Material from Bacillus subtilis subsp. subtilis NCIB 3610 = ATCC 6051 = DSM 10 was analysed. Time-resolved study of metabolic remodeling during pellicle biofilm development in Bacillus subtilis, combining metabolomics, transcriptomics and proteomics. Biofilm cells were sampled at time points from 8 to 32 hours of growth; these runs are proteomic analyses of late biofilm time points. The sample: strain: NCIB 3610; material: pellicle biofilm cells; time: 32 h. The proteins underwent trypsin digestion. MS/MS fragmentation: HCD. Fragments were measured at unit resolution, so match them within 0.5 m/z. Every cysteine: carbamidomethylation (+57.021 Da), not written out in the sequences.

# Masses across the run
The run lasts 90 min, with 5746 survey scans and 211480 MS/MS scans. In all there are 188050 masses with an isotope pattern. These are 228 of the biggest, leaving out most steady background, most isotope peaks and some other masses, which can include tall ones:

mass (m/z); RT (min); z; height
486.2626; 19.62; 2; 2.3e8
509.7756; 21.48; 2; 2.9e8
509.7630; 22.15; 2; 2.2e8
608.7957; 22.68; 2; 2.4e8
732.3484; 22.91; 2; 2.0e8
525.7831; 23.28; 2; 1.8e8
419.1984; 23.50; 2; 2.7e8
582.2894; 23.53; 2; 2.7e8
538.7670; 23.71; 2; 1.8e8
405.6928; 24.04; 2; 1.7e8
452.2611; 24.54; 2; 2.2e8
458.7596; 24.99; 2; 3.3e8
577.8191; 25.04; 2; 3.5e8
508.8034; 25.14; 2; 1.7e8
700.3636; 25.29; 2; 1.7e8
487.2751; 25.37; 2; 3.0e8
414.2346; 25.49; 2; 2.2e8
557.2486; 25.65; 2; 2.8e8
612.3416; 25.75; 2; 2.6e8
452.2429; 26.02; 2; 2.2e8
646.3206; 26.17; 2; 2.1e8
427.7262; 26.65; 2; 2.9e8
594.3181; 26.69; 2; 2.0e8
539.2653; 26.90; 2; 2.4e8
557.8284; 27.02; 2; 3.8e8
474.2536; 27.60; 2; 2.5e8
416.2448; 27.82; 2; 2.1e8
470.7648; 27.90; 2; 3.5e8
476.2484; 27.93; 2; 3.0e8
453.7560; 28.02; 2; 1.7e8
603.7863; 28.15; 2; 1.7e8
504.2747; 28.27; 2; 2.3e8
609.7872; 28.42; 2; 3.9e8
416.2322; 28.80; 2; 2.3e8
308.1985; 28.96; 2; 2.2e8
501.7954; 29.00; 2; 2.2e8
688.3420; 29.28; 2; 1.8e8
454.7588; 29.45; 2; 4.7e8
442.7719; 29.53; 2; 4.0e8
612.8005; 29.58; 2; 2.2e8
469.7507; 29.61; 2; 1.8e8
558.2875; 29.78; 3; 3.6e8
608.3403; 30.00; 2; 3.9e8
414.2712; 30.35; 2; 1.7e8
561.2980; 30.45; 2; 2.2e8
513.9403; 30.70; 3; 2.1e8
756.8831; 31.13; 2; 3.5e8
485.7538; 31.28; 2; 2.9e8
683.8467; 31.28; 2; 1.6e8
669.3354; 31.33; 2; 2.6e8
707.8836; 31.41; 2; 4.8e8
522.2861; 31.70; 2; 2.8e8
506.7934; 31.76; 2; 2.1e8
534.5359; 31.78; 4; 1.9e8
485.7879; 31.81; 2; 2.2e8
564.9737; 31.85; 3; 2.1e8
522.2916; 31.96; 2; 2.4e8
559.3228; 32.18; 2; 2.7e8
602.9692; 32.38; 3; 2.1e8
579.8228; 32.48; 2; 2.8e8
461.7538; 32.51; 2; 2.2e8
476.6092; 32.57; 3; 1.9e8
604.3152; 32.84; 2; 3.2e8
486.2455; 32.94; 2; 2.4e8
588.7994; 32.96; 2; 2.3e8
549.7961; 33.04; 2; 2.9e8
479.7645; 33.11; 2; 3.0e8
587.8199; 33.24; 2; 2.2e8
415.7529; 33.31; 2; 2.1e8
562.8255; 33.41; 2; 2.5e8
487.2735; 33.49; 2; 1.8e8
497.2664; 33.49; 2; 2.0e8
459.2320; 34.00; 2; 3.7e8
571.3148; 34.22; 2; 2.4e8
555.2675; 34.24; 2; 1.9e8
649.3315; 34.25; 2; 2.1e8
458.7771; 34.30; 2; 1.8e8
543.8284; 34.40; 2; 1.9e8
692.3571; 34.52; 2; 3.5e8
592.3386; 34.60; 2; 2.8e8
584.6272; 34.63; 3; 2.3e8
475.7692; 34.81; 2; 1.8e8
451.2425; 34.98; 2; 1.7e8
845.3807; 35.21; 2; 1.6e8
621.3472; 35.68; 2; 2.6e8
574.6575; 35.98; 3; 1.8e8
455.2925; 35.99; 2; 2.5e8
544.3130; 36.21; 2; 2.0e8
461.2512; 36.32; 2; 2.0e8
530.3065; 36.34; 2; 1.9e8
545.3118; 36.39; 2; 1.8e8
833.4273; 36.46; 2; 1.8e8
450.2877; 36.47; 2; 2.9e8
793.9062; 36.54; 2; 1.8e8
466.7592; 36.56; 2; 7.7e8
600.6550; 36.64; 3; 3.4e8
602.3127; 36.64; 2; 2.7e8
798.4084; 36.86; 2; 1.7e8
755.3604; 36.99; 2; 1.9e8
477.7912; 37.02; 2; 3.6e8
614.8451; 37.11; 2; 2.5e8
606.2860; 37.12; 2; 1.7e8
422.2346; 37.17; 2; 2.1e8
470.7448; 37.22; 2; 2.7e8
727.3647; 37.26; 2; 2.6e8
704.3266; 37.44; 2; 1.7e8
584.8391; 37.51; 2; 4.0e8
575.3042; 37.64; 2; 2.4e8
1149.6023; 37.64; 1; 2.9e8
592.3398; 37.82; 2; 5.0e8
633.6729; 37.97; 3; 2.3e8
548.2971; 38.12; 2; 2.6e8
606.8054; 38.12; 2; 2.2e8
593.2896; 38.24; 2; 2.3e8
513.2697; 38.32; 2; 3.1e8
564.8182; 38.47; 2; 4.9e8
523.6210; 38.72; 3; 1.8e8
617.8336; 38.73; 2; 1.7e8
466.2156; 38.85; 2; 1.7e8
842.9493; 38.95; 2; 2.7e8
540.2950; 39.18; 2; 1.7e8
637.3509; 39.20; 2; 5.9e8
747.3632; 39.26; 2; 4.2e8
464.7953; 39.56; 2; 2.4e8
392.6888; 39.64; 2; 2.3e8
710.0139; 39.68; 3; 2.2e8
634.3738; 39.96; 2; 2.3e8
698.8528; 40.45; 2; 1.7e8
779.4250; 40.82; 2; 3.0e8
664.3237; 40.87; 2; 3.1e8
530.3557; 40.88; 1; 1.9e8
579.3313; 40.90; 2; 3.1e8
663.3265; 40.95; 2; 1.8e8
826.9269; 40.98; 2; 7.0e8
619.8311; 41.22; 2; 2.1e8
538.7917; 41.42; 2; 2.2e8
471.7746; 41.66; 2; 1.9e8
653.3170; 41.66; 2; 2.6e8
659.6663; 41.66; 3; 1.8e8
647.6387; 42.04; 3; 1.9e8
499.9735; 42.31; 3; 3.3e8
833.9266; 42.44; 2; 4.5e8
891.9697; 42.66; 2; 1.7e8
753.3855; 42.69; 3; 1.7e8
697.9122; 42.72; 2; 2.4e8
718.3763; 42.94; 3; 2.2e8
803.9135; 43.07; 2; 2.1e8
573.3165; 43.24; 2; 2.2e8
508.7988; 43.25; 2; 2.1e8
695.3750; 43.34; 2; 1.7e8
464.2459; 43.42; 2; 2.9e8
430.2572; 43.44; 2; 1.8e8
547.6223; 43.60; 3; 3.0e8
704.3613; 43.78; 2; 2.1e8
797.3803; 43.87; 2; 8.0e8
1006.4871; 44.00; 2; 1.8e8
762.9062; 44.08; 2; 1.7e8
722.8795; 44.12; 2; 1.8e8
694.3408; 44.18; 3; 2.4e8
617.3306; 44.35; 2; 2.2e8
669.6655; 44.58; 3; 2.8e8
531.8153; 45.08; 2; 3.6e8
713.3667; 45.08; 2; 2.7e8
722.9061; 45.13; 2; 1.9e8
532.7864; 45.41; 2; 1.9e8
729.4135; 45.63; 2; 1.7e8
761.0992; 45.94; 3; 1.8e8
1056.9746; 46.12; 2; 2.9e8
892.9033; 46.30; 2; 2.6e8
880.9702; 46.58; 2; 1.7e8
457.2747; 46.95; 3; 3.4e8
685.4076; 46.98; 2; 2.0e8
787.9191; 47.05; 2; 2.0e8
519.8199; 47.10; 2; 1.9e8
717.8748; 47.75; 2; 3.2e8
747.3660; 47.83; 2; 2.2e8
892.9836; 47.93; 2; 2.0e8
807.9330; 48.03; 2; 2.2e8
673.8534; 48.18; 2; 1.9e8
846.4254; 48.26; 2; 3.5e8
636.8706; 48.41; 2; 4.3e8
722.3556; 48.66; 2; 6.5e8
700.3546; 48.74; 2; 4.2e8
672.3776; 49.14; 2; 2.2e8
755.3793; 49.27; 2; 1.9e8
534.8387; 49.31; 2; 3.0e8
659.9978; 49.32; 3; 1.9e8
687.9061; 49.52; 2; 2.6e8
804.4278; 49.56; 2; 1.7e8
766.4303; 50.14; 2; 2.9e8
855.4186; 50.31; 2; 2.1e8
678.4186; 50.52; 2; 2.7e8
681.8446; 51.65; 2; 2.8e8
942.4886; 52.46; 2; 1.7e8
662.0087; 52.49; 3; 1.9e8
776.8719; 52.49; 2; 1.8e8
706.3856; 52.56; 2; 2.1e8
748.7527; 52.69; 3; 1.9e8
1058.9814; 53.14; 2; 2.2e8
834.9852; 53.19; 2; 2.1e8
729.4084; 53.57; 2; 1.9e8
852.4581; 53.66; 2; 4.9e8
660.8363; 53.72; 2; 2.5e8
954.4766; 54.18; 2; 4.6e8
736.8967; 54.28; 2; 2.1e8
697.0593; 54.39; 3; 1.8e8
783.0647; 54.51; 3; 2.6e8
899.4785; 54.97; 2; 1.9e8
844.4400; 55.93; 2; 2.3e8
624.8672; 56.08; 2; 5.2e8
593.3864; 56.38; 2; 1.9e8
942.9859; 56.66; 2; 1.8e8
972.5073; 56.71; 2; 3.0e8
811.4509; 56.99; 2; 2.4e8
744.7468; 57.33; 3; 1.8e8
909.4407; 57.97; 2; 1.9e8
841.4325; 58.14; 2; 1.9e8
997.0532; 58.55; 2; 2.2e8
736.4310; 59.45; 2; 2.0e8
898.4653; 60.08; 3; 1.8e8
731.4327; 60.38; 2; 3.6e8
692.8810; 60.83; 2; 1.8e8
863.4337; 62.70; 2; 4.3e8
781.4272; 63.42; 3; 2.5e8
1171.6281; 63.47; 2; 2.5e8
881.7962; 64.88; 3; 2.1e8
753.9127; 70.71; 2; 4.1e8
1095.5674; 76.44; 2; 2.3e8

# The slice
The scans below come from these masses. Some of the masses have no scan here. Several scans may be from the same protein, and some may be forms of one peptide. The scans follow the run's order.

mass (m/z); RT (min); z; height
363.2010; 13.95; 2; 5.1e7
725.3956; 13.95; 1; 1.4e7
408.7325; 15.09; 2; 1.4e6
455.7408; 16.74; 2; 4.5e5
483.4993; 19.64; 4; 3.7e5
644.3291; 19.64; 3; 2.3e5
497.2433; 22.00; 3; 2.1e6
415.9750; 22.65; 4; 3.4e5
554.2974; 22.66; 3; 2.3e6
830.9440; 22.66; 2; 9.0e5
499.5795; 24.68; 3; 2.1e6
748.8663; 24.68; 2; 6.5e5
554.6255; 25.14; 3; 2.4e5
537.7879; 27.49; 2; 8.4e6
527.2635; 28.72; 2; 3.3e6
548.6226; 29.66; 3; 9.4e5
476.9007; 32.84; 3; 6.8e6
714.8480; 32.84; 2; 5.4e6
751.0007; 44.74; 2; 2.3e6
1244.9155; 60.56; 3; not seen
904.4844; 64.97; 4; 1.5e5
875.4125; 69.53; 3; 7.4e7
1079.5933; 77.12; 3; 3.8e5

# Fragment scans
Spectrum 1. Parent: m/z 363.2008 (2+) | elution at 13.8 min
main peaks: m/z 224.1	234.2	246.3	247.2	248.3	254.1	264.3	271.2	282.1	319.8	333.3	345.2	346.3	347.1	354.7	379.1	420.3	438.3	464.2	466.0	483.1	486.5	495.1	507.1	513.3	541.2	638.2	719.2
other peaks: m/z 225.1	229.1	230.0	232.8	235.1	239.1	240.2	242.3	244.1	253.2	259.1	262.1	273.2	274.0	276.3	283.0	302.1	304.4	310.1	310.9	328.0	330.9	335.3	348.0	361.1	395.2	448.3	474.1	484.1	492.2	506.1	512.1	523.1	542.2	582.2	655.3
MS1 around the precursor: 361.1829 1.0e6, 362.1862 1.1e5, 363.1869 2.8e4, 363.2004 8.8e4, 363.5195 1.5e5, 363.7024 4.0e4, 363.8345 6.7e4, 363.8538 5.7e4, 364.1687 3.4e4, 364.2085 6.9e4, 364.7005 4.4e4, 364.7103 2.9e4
Peptide call: SPGHSIK
Confidence: 0.95
Peak annotations:
  224.1 b3-H2O
  271.2 y5^2
  319.8 y6^2
  347.1 y3
  361.1 b4-H2O
  379.1 b4
  466.0 b5
  523.1 y5-H2O
  541.2 y5
  542.2 y5+i
  638.2 y6

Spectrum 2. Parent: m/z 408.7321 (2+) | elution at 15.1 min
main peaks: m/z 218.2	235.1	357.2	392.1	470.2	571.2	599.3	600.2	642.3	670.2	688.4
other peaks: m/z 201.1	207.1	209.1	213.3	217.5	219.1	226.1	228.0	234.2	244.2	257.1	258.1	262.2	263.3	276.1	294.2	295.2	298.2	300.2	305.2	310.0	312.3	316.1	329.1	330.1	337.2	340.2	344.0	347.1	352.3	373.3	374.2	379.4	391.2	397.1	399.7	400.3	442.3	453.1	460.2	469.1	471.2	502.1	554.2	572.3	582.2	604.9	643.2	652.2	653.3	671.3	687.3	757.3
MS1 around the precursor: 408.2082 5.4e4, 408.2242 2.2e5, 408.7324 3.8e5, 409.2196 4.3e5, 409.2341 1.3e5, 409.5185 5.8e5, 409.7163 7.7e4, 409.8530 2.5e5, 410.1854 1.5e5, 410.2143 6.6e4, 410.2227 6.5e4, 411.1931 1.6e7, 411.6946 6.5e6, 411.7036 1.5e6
Peptide call: RAEIEAK
Confidence: 0.95
Peak annotations:
  201.1 y2-NH3
  218.2 y2
  340.2 b3-NH3
  347.1 y3
  357.2 b3
  460.2 y4
  470.2 b4
  471.2 b4+i
  571.2 y5-H2O or a5
  599.3 b5
  600.2 b5+i
  642.3 y6-H2O or a6
  653.3 b6-NH3
  670.2 b6
  671.3 b6+i

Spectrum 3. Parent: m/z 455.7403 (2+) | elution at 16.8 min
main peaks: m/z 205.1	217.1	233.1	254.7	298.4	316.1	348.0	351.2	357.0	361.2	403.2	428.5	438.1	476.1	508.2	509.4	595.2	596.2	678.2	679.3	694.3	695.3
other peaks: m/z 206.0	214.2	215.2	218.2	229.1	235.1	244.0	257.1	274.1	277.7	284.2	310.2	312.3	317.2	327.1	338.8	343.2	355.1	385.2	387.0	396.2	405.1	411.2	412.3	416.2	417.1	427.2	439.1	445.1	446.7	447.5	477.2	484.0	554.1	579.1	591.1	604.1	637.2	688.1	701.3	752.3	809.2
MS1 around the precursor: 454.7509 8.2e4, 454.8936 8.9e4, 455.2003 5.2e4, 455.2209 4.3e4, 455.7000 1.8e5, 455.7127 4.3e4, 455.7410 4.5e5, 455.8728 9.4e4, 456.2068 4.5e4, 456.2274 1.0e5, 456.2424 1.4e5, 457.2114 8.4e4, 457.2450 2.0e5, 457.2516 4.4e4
Peptide call: SEVSPHVR
Confidence: 0.99
Peak annotations:
  217.1 b2
  254.7 y4^2
  257.1 y2-NH3
  274.1 y2
  298.4 y5^2
  316.1 b3
  348.0 y6^2
  385.2 b4-H2O
  403.2 b4
  411.2 y3
  508.2 y4
  595.2 y5
  596.2 y5+i
  637.2 b6
  694.3 y6
  695.3 y6+i

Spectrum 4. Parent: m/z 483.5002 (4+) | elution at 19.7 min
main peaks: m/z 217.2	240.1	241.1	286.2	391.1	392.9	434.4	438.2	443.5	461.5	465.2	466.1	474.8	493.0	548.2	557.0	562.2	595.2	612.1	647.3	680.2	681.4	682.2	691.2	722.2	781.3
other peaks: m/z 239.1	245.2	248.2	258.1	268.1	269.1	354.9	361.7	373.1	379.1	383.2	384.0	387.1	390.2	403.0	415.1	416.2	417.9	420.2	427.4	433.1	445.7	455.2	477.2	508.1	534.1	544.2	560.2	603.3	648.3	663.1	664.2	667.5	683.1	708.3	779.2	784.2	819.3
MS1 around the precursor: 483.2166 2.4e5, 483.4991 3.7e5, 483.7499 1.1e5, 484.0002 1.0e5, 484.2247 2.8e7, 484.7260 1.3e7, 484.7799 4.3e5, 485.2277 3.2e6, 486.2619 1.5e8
Peptide call: ERFEEQQVTHSGISKR
Confidence: 0.99
Peak annotations:
  217.2 b3^2
  258.1 a2
  268.1 b2-H2O
  286.2 b2 or y2-NH3
  390.2 y3
  392.9 y7^2
  415.1 b3-H2O
  433.1 b3
  443.5 y8^2
  493.0 y9^2
  544.2 b4-H2O
  557.0 y10^2
  560.2 y5
  562.2 b4
  647.3 y6
  648.3 y6+i
  691.2 b5
  784.2 y7
  819.3 b6

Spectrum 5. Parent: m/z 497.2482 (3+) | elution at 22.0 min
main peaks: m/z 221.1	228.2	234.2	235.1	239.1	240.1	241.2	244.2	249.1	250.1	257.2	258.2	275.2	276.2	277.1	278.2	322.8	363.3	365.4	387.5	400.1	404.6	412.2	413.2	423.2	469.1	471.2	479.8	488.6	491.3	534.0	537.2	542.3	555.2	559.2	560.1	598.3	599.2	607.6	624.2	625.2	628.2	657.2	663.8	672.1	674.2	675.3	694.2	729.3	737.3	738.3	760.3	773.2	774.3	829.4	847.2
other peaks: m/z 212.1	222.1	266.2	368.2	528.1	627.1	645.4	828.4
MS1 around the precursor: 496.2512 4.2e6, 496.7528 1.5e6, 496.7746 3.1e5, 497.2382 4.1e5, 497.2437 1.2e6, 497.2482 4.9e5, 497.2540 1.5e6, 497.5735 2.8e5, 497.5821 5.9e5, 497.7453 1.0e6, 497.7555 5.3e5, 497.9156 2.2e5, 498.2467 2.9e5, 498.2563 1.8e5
Peptide call: FEEQQVTHSGISK
Confidence: 0.99
Peak annotations:
  234.2 y2
  249.1 a2
  277.1 b2
  365.4 y7^2
  491.3 y5
  607.6 y11^2
  628.2 y6
  672.1 y12^2 or b12^2
  729.3 y7
  828.4 y8

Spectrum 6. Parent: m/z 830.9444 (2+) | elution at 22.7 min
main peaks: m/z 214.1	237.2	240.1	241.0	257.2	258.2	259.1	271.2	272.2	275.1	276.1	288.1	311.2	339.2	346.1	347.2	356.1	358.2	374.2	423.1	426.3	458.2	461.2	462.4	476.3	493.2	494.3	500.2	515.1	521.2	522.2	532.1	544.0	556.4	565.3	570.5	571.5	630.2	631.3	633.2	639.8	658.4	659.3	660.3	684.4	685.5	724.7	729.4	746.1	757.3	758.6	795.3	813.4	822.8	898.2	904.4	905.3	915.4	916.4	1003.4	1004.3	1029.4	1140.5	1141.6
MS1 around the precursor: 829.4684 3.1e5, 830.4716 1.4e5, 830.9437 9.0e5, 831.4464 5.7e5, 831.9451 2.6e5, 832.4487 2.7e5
Peptide call: VNGIHHVSALTADAQK
Confidence: 0.99
Peak annotations:
  214.1 b2
  271.2 b3
  275.1 y2
  346.1 y3
  458.2 b9^2
  461.2 y4
  462.4 y4+i
  493.2 a5 or y10-H2O^2
  521.2 b5
  532.1 y5
  565.3 b11^2
  633.2 y6
  639.8 y12^2
  658.4 b6 or b13^2
  729.4 a7
  757.3 b7
  904.4 y9
  915.4 b9
  1003.4 y10
  1140.5 y11

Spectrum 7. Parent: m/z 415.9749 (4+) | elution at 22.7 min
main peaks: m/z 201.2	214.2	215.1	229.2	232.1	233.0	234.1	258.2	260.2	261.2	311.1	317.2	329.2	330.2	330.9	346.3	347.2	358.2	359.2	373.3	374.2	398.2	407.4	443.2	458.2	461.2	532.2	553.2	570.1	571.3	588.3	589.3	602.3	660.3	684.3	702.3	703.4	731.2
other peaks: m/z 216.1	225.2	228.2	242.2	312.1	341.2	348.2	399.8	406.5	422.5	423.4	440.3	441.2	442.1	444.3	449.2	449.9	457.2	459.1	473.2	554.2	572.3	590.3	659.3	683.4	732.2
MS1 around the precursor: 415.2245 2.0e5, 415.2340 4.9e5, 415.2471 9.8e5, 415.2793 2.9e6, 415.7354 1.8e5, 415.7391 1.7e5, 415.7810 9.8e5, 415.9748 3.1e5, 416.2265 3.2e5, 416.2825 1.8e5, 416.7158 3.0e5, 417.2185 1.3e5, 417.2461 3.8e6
The same neutral mass as scan 6, in a different charge state and at about the same time. Shared peaks include scan 6's b2, b9^2, y3, y4 and y5.
Peptide call: VNGIHHVSALTADAQK
Confidence: 0.99
Peak annotations:
  214.2 b2
  346.3 y3
  458.2 b9^2
  461.2 y4
  532.2 y5

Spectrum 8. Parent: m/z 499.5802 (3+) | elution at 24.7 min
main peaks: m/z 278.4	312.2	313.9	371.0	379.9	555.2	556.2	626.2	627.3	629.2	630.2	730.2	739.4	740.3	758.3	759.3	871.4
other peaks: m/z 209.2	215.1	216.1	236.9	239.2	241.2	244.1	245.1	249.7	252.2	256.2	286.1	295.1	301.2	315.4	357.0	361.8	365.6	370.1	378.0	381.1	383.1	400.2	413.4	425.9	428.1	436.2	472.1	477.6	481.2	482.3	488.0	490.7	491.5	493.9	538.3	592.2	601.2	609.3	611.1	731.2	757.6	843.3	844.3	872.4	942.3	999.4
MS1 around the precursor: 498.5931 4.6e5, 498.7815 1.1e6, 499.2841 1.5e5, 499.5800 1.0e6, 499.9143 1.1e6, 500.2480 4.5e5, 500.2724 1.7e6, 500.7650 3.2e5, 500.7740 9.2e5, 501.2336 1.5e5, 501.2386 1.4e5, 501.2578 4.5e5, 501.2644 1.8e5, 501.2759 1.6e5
Peptide call: VRDEEELAGWHR
Confidence: 0.99
Peak annotations:
  249.7 y3^2
  256.2 b2
  278.4 y4^2
  295.1 y2-NH3
  312.2 y2
  313.9 y5^2
  315.4 b5^2
  379.9 b6^2
  436.2 b7^2
  481.2 y3-NH3
  482.3 b4-H2O
  555.2 y4
  556.2 y4+i
  609.3 y5-NH3
  626.2 y5
  627.3 y5+i
  629.2 b5
  630.2 b5+i
  739.4 y6
  758.3 b6
  759.3 b6+i
  871.4 b7
  872.4 b7+i
  942.3 b8
  999.4 b9

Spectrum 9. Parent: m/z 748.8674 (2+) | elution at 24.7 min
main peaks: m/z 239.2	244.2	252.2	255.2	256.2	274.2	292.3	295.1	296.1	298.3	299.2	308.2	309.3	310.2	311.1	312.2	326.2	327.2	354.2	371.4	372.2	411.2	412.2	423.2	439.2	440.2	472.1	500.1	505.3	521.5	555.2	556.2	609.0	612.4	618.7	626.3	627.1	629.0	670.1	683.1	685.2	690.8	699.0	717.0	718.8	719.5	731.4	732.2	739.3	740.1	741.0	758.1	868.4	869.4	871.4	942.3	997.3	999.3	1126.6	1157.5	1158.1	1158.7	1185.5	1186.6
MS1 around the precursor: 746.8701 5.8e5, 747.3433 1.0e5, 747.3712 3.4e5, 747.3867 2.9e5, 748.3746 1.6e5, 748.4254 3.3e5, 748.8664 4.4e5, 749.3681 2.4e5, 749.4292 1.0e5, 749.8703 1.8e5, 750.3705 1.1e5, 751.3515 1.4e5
The same neutral mass as scan 8, in a different charge state and at about the same time. Recurring here: scan 8's b5, b6, b7, b8, b9, y4, y5 and y6.
Peptide call: VRDEEELAGWHR
Confidence: 0.99
Peak annotations:
  256.2 b2
  354.2 b3-NH3
  472.1 a4
  500.1 b4
  555.2 y4
  626.3 y5
  629.0 b5
  739.3 y6
  740.1 precursor-H2O^2
  758.1 b6
  868.4 y7
  871.4 b7
  942.3 b8
  997.3 y8
  999.3 b9
  1126.6 y9
  1185.5 b10
  1186.6 b10+i

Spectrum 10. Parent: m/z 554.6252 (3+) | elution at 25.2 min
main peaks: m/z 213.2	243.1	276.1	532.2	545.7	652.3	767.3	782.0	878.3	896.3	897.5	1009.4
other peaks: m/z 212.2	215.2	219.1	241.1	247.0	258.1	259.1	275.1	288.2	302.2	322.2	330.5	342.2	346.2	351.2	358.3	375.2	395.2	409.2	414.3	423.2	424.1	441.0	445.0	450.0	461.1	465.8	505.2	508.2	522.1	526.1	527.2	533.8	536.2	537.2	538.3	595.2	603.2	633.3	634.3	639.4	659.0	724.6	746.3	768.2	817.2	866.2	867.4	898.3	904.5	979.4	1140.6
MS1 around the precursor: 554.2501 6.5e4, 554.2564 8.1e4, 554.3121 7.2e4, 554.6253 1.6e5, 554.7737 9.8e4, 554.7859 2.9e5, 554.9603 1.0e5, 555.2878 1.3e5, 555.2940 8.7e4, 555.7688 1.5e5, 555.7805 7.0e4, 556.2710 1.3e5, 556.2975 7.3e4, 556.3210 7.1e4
Relative to scan 6, this peptide measures about 0.98 Da heavier. Recurring here: that scan's y2, y3, y5, y6, y9, y11 and y12^2.
Peptide call: VN[Deamidated]GIHHVSALTADAQK
Confidence: 0.98
Peak annotations:
  215.2 b2
  258.1 y2-NH3
  275.1 y2
  346.2 y3
  375.2 y11-H2O^3 or y11-NH3^3
  409.2 y8^2
  423.2 b8^2
  505.2 b5-NH3
  532.2 y5
  633.3 y6
  634.3 y6+i
  639.4 y12^2
  659.0 b13^2
  724.6 y14^2
  746.3 y7
  782.0 y15^2
  904.5 y9
  1140.6 y11

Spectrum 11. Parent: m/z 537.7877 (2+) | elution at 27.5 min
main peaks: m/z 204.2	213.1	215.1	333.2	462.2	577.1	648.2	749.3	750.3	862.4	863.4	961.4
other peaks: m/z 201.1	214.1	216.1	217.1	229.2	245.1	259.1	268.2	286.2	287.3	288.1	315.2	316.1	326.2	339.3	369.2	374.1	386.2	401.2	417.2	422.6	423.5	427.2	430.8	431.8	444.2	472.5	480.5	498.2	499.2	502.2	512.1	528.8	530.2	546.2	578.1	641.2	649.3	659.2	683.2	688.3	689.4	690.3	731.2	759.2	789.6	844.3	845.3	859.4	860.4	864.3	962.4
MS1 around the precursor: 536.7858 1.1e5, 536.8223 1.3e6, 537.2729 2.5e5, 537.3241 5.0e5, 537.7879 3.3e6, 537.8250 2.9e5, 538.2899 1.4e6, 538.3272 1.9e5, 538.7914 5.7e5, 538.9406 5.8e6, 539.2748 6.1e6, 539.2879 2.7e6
Peptide call: LVLTADEEGK
Confidence: 0.99
Peak annotations:
  204.2 y2
  213.1 b2
  315.2 y3-H2O
  326.2 b3
  333.2 y3
  427.2 b4
  444.2 y4-H2O
  462.2 y4
  498.2 b5
  528.8 precursor-H2O^2
  577.1 y5
  578.1 y5+i
  648.2 y6
  649.3 y6+i
  731.2 y7-H2O
  749.3 y7
  750.3 y7+i
  844.3 y8-H2O
  862.4 y8
  863.4 y8+i
  961.4 y9
  962.4 y9+i

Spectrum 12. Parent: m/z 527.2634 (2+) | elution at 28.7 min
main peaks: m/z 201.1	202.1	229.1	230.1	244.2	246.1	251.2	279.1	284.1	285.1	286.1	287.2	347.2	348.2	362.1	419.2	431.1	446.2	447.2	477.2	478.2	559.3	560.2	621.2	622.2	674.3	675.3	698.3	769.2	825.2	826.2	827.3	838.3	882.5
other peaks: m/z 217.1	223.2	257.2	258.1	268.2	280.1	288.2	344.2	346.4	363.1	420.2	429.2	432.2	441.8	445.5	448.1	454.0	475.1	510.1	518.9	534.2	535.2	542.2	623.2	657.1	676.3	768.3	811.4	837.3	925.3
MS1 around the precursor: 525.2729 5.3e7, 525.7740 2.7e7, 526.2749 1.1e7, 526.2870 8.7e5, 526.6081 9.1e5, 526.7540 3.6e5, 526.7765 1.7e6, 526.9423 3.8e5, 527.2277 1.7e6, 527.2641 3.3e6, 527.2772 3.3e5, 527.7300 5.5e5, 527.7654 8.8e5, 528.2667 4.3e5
Peptide call: no reliable match

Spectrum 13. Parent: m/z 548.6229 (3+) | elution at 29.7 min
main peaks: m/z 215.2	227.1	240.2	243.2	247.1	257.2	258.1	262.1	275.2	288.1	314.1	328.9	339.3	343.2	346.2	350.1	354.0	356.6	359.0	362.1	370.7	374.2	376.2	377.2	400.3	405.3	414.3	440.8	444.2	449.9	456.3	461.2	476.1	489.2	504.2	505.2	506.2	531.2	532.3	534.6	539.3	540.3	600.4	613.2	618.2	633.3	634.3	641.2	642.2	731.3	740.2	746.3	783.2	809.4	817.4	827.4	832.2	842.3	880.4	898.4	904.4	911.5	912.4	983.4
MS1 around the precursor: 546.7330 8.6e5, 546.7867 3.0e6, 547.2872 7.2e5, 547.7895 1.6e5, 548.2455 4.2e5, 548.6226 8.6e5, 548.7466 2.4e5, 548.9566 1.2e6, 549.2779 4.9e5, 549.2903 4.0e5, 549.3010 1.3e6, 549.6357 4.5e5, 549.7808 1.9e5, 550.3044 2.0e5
Against scan 7, the neutral mass is about 17.02 Da lighter. Recurring here: scan 7's y3, y4 and y5. Shifted by that mass, divided by the ion's charge: scan 7's b9^2 to 449.9.
Peptide call: VN[Ammonia-loss]GIHHVSALTADAQK
Confidence: 0.70
Peak annotations:
  257.2 y2-H2O
  258.1 y2-NH3
  275.2 y2
  346.2 y3
  350.1 b4-NH3
  370.7 b7^2
  405.3 b8-H2O^2
  414.3 b8^2
  440.8 b9-H2O^2
  449.9 b9^2
  461.2 y4
  504.2 b5
  505.2 b5+i
  506.2 b10^2
  532.3 y5
  633.3 y6
  634.3 y6+i
  746.3 y7
  809.4 b8-H2O
  817.4 y8
  827.4 b8
  898.4 b9
  904.4 y9

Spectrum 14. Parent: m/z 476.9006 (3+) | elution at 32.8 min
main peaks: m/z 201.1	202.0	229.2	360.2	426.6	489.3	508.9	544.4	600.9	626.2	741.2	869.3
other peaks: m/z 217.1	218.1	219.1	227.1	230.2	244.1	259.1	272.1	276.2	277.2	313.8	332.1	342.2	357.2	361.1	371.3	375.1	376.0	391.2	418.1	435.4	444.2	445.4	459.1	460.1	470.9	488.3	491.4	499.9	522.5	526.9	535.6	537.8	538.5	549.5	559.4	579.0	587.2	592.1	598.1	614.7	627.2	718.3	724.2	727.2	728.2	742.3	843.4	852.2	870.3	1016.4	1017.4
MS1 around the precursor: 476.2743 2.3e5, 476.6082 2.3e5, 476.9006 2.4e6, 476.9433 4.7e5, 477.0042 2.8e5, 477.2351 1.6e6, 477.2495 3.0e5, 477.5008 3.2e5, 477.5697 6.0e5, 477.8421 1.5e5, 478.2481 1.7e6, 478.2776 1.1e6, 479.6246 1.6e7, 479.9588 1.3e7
Peptide call: DILAFQDHEGQR
Confidence: 0.99
Peak annotations:
  201.1 a2
  229.2 b2
  360.2 y3
  361.1 y3+i
  371.3 y6^2
  426.6 y7-NH3^2 or y7-H2O^2
  435.4 y7^2
  489.3 y4
  508.9 y8^2
  544.4 y9^2
  600.9 y10^2
  626.2 y5
  627.2 y5+i
  741.2 y6
  742.3 y6+i
  869.3 y7
  870.3 y7+i
  1016.4 y8
  1017.4 y8+i

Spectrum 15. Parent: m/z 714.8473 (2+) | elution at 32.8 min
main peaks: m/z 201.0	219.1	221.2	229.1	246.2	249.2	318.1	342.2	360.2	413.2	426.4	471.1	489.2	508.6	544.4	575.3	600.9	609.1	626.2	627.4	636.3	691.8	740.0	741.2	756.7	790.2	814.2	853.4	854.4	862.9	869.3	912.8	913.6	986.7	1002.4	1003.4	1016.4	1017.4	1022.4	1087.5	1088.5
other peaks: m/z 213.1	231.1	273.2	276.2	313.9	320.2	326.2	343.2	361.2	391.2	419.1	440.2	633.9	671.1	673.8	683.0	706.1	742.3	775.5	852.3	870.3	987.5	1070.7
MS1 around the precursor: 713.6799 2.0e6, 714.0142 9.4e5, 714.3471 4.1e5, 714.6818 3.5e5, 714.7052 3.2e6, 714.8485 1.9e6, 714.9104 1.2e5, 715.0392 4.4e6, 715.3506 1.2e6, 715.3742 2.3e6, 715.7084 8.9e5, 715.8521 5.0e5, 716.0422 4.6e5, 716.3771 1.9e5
The same neutral mass as scan 14, at another charge and at about the same time. Recurring here: that scan's y3, y4, y5, y7, y8, y8^2, y9^2 and y10^2.
Peptide call: DILAFQDHEGQR
Confidence: 0.99
Peak annotations:
  201.0 a2
  229.1 b2
  342.2 b3
  360.2 y3
  413.2 b4
  489.2 y4
  508.6 y8^2
  544.4 y9^2
  600.9 y10^2
  626.2 y5
  627.4 y5+i
  706.1 precursor-H2O^2
  775.5 a7
  852.3 y7-NH3
  869.3 y7
  870.3 y7+i
  1016.4 y8
  1017.4 y8+i
  1087.5 y9
  1088.5 y9+i

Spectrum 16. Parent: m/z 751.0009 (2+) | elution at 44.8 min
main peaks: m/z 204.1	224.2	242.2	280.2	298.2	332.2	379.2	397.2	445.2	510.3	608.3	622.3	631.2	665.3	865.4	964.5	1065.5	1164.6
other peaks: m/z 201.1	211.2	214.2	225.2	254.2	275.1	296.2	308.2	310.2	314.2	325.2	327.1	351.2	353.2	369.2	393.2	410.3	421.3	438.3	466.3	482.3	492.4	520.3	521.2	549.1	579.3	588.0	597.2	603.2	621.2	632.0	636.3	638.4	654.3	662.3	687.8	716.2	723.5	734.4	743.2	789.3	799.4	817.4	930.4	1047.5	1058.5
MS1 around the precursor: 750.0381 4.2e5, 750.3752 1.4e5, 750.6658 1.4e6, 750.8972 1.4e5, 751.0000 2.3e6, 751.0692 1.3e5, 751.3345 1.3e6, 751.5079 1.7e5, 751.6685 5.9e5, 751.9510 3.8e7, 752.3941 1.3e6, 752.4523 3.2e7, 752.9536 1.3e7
Peptide call: unidentified

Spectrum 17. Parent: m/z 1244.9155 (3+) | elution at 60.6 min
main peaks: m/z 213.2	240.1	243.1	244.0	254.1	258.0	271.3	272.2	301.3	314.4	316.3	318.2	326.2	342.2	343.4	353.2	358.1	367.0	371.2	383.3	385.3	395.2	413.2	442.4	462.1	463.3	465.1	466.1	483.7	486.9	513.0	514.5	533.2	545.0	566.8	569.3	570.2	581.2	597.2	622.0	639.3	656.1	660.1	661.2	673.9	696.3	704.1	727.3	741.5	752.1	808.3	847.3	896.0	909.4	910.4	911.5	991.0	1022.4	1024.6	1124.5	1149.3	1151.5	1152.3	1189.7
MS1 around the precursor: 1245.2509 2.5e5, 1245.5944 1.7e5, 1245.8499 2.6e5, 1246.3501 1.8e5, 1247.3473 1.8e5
Peptide call: SVNQDEPTM[Oxidation]YHLFYGDEVANPGTELTFFEIPR
Confidence: 0.90
Peak annotations:
  254.1 y2-H2O
  272.2 y2
  385.3 y3
  514.5 y4
  661.2 y5
  704.1 y12^2
  808.3 y6
  909.4 y7
  1022.4 y8
  1151.5 y9 or y20^2

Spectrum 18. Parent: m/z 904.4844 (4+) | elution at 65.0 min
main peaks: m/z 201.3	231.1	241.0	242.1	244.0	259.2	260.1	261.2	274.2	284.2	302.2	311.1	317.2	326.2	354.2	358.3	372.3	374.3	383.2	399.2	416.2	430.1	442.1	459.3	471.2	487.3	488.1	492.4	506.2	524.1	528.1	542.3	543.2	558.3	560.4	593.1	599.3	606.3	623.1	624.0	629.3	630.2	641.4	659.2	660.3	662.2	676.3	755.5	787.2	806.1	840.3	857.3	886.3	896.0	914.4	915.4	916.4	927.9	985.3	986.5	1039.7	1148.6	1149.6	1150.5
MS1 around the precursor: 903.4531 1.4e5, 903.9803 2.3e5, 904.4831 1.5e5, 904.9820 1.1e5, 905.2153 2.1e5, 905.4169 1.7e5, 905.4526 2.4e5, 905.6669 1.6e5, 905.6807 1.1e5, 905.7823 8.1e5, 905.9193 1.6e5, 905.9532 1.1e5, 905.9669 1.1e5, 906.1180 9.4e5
Peptide call: not identified

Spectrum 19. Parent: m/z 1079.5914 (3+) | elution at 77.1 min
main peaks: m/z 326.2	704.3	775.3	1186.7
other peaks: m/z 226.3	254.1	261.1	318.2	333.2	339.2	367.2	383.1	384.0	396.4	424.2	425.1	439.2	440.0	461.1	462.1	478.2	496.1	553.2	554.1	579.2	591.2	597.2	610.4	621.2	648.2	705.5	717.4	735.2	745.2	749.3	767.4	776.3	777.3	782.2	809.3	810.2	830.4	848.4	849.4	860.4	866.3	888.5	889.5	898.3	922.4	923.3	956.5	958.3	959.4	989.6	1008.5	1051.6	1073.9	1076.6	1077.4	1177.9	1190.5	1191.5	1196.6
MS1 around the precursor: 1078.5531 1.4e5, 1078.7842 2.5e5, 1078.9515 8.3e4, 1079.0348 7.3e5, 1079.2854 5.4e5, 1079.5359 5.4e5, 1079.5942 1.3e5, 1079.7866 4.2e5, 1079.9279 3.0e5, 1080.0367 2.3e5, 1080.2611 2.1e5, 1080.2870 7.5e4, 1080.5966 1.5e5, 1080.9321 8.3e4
Peptide call: GLGPVELTVPYAEPTLHVLTNILGFTEISR
Confidence: 0.60
Peak annotations:
  396.4 y7-H2O^2 or a5
  424.2 b5
  553.2 b6
  554.1 b6+i
  704.3 y19^3
  767.4 b8
  809.3 y7
  810.2 y7+i
  866.3 b9
  922.4 y8
  956.5 y17^2

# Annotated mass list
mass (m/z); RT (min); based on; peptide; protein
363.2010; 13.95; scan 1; SPGHSIK; pksB
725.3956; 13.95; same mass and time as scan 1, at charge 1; SPGHSIK; pksB
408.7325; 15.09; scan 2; RAEIEAK; mhqA
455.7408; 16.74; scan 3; SEVSPHVR; pksB
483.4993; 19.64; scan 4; ERFEEQQVTHSGISKR; mhqA
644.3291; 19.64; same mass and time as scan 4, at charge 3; ERFEEQQVTHSGISKR; mhqA
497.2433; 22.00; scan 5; FEEQQVTHSGISK; mhqA
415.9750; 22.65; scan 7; VNGIHHVSALTADAQK; mhqA
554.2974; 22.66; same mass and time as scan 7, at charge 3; VNGIHHVSALTADAQK; mhqA
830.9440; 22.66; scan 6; VNGIHHVSALTADAQK; mhqA
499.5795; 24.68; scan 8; VRDEEELAGWHR; mhqA
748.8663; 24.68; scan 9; VRDEEELAGWHR; mhqA
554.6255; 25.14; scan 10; VN[Deamidated]GIHHVSALTADAQK; mhqA
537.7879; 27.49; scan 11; LVLTADEEGK; mhqA
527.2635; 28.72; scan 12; no label; -
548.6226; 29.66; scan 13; VN[Ammonia-loss]GIHHVSALTADAQK (uncertain); mhqA, if the peptide is right
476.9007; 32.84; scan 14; DILAFQDHEGQR; mhqA
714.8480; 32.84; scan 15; DILAFQDHEGQR; mhqA
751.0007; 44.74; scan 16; no label; -
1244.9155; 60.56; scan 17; SVNQDEPTM[Oxidation]YHLFYGDEVANPGTELTFFEIPR; mhqA
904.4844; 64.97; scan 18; no label; -
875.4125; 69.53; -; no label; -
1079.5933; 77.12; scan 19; GLGPVELTVPYAEPTLHVLTNILGFTEISR (uncertain); mhqA, if the peptide is right

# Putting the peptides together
- Scans 1 and 3: 2 peptides of Probable polyketide biosynthesis zinc-dependent hydrolase PksB (pksB, O34769). These scans cover residues 169-176 and 186-192 of its 225 residues.
- Scans 2, 4, 5, 6, 7, 8, 9, 10, 11, 14, 15 and 17: 8 peptides of Putative ring-cleaving dioxygenase MhqA (mhqA, O34689). These scans cover residues 3-18, 35-66, 95-110, 114-135, 231-242 and 305-311 of its 316 residues. Scans 13 and 19 may belong here too.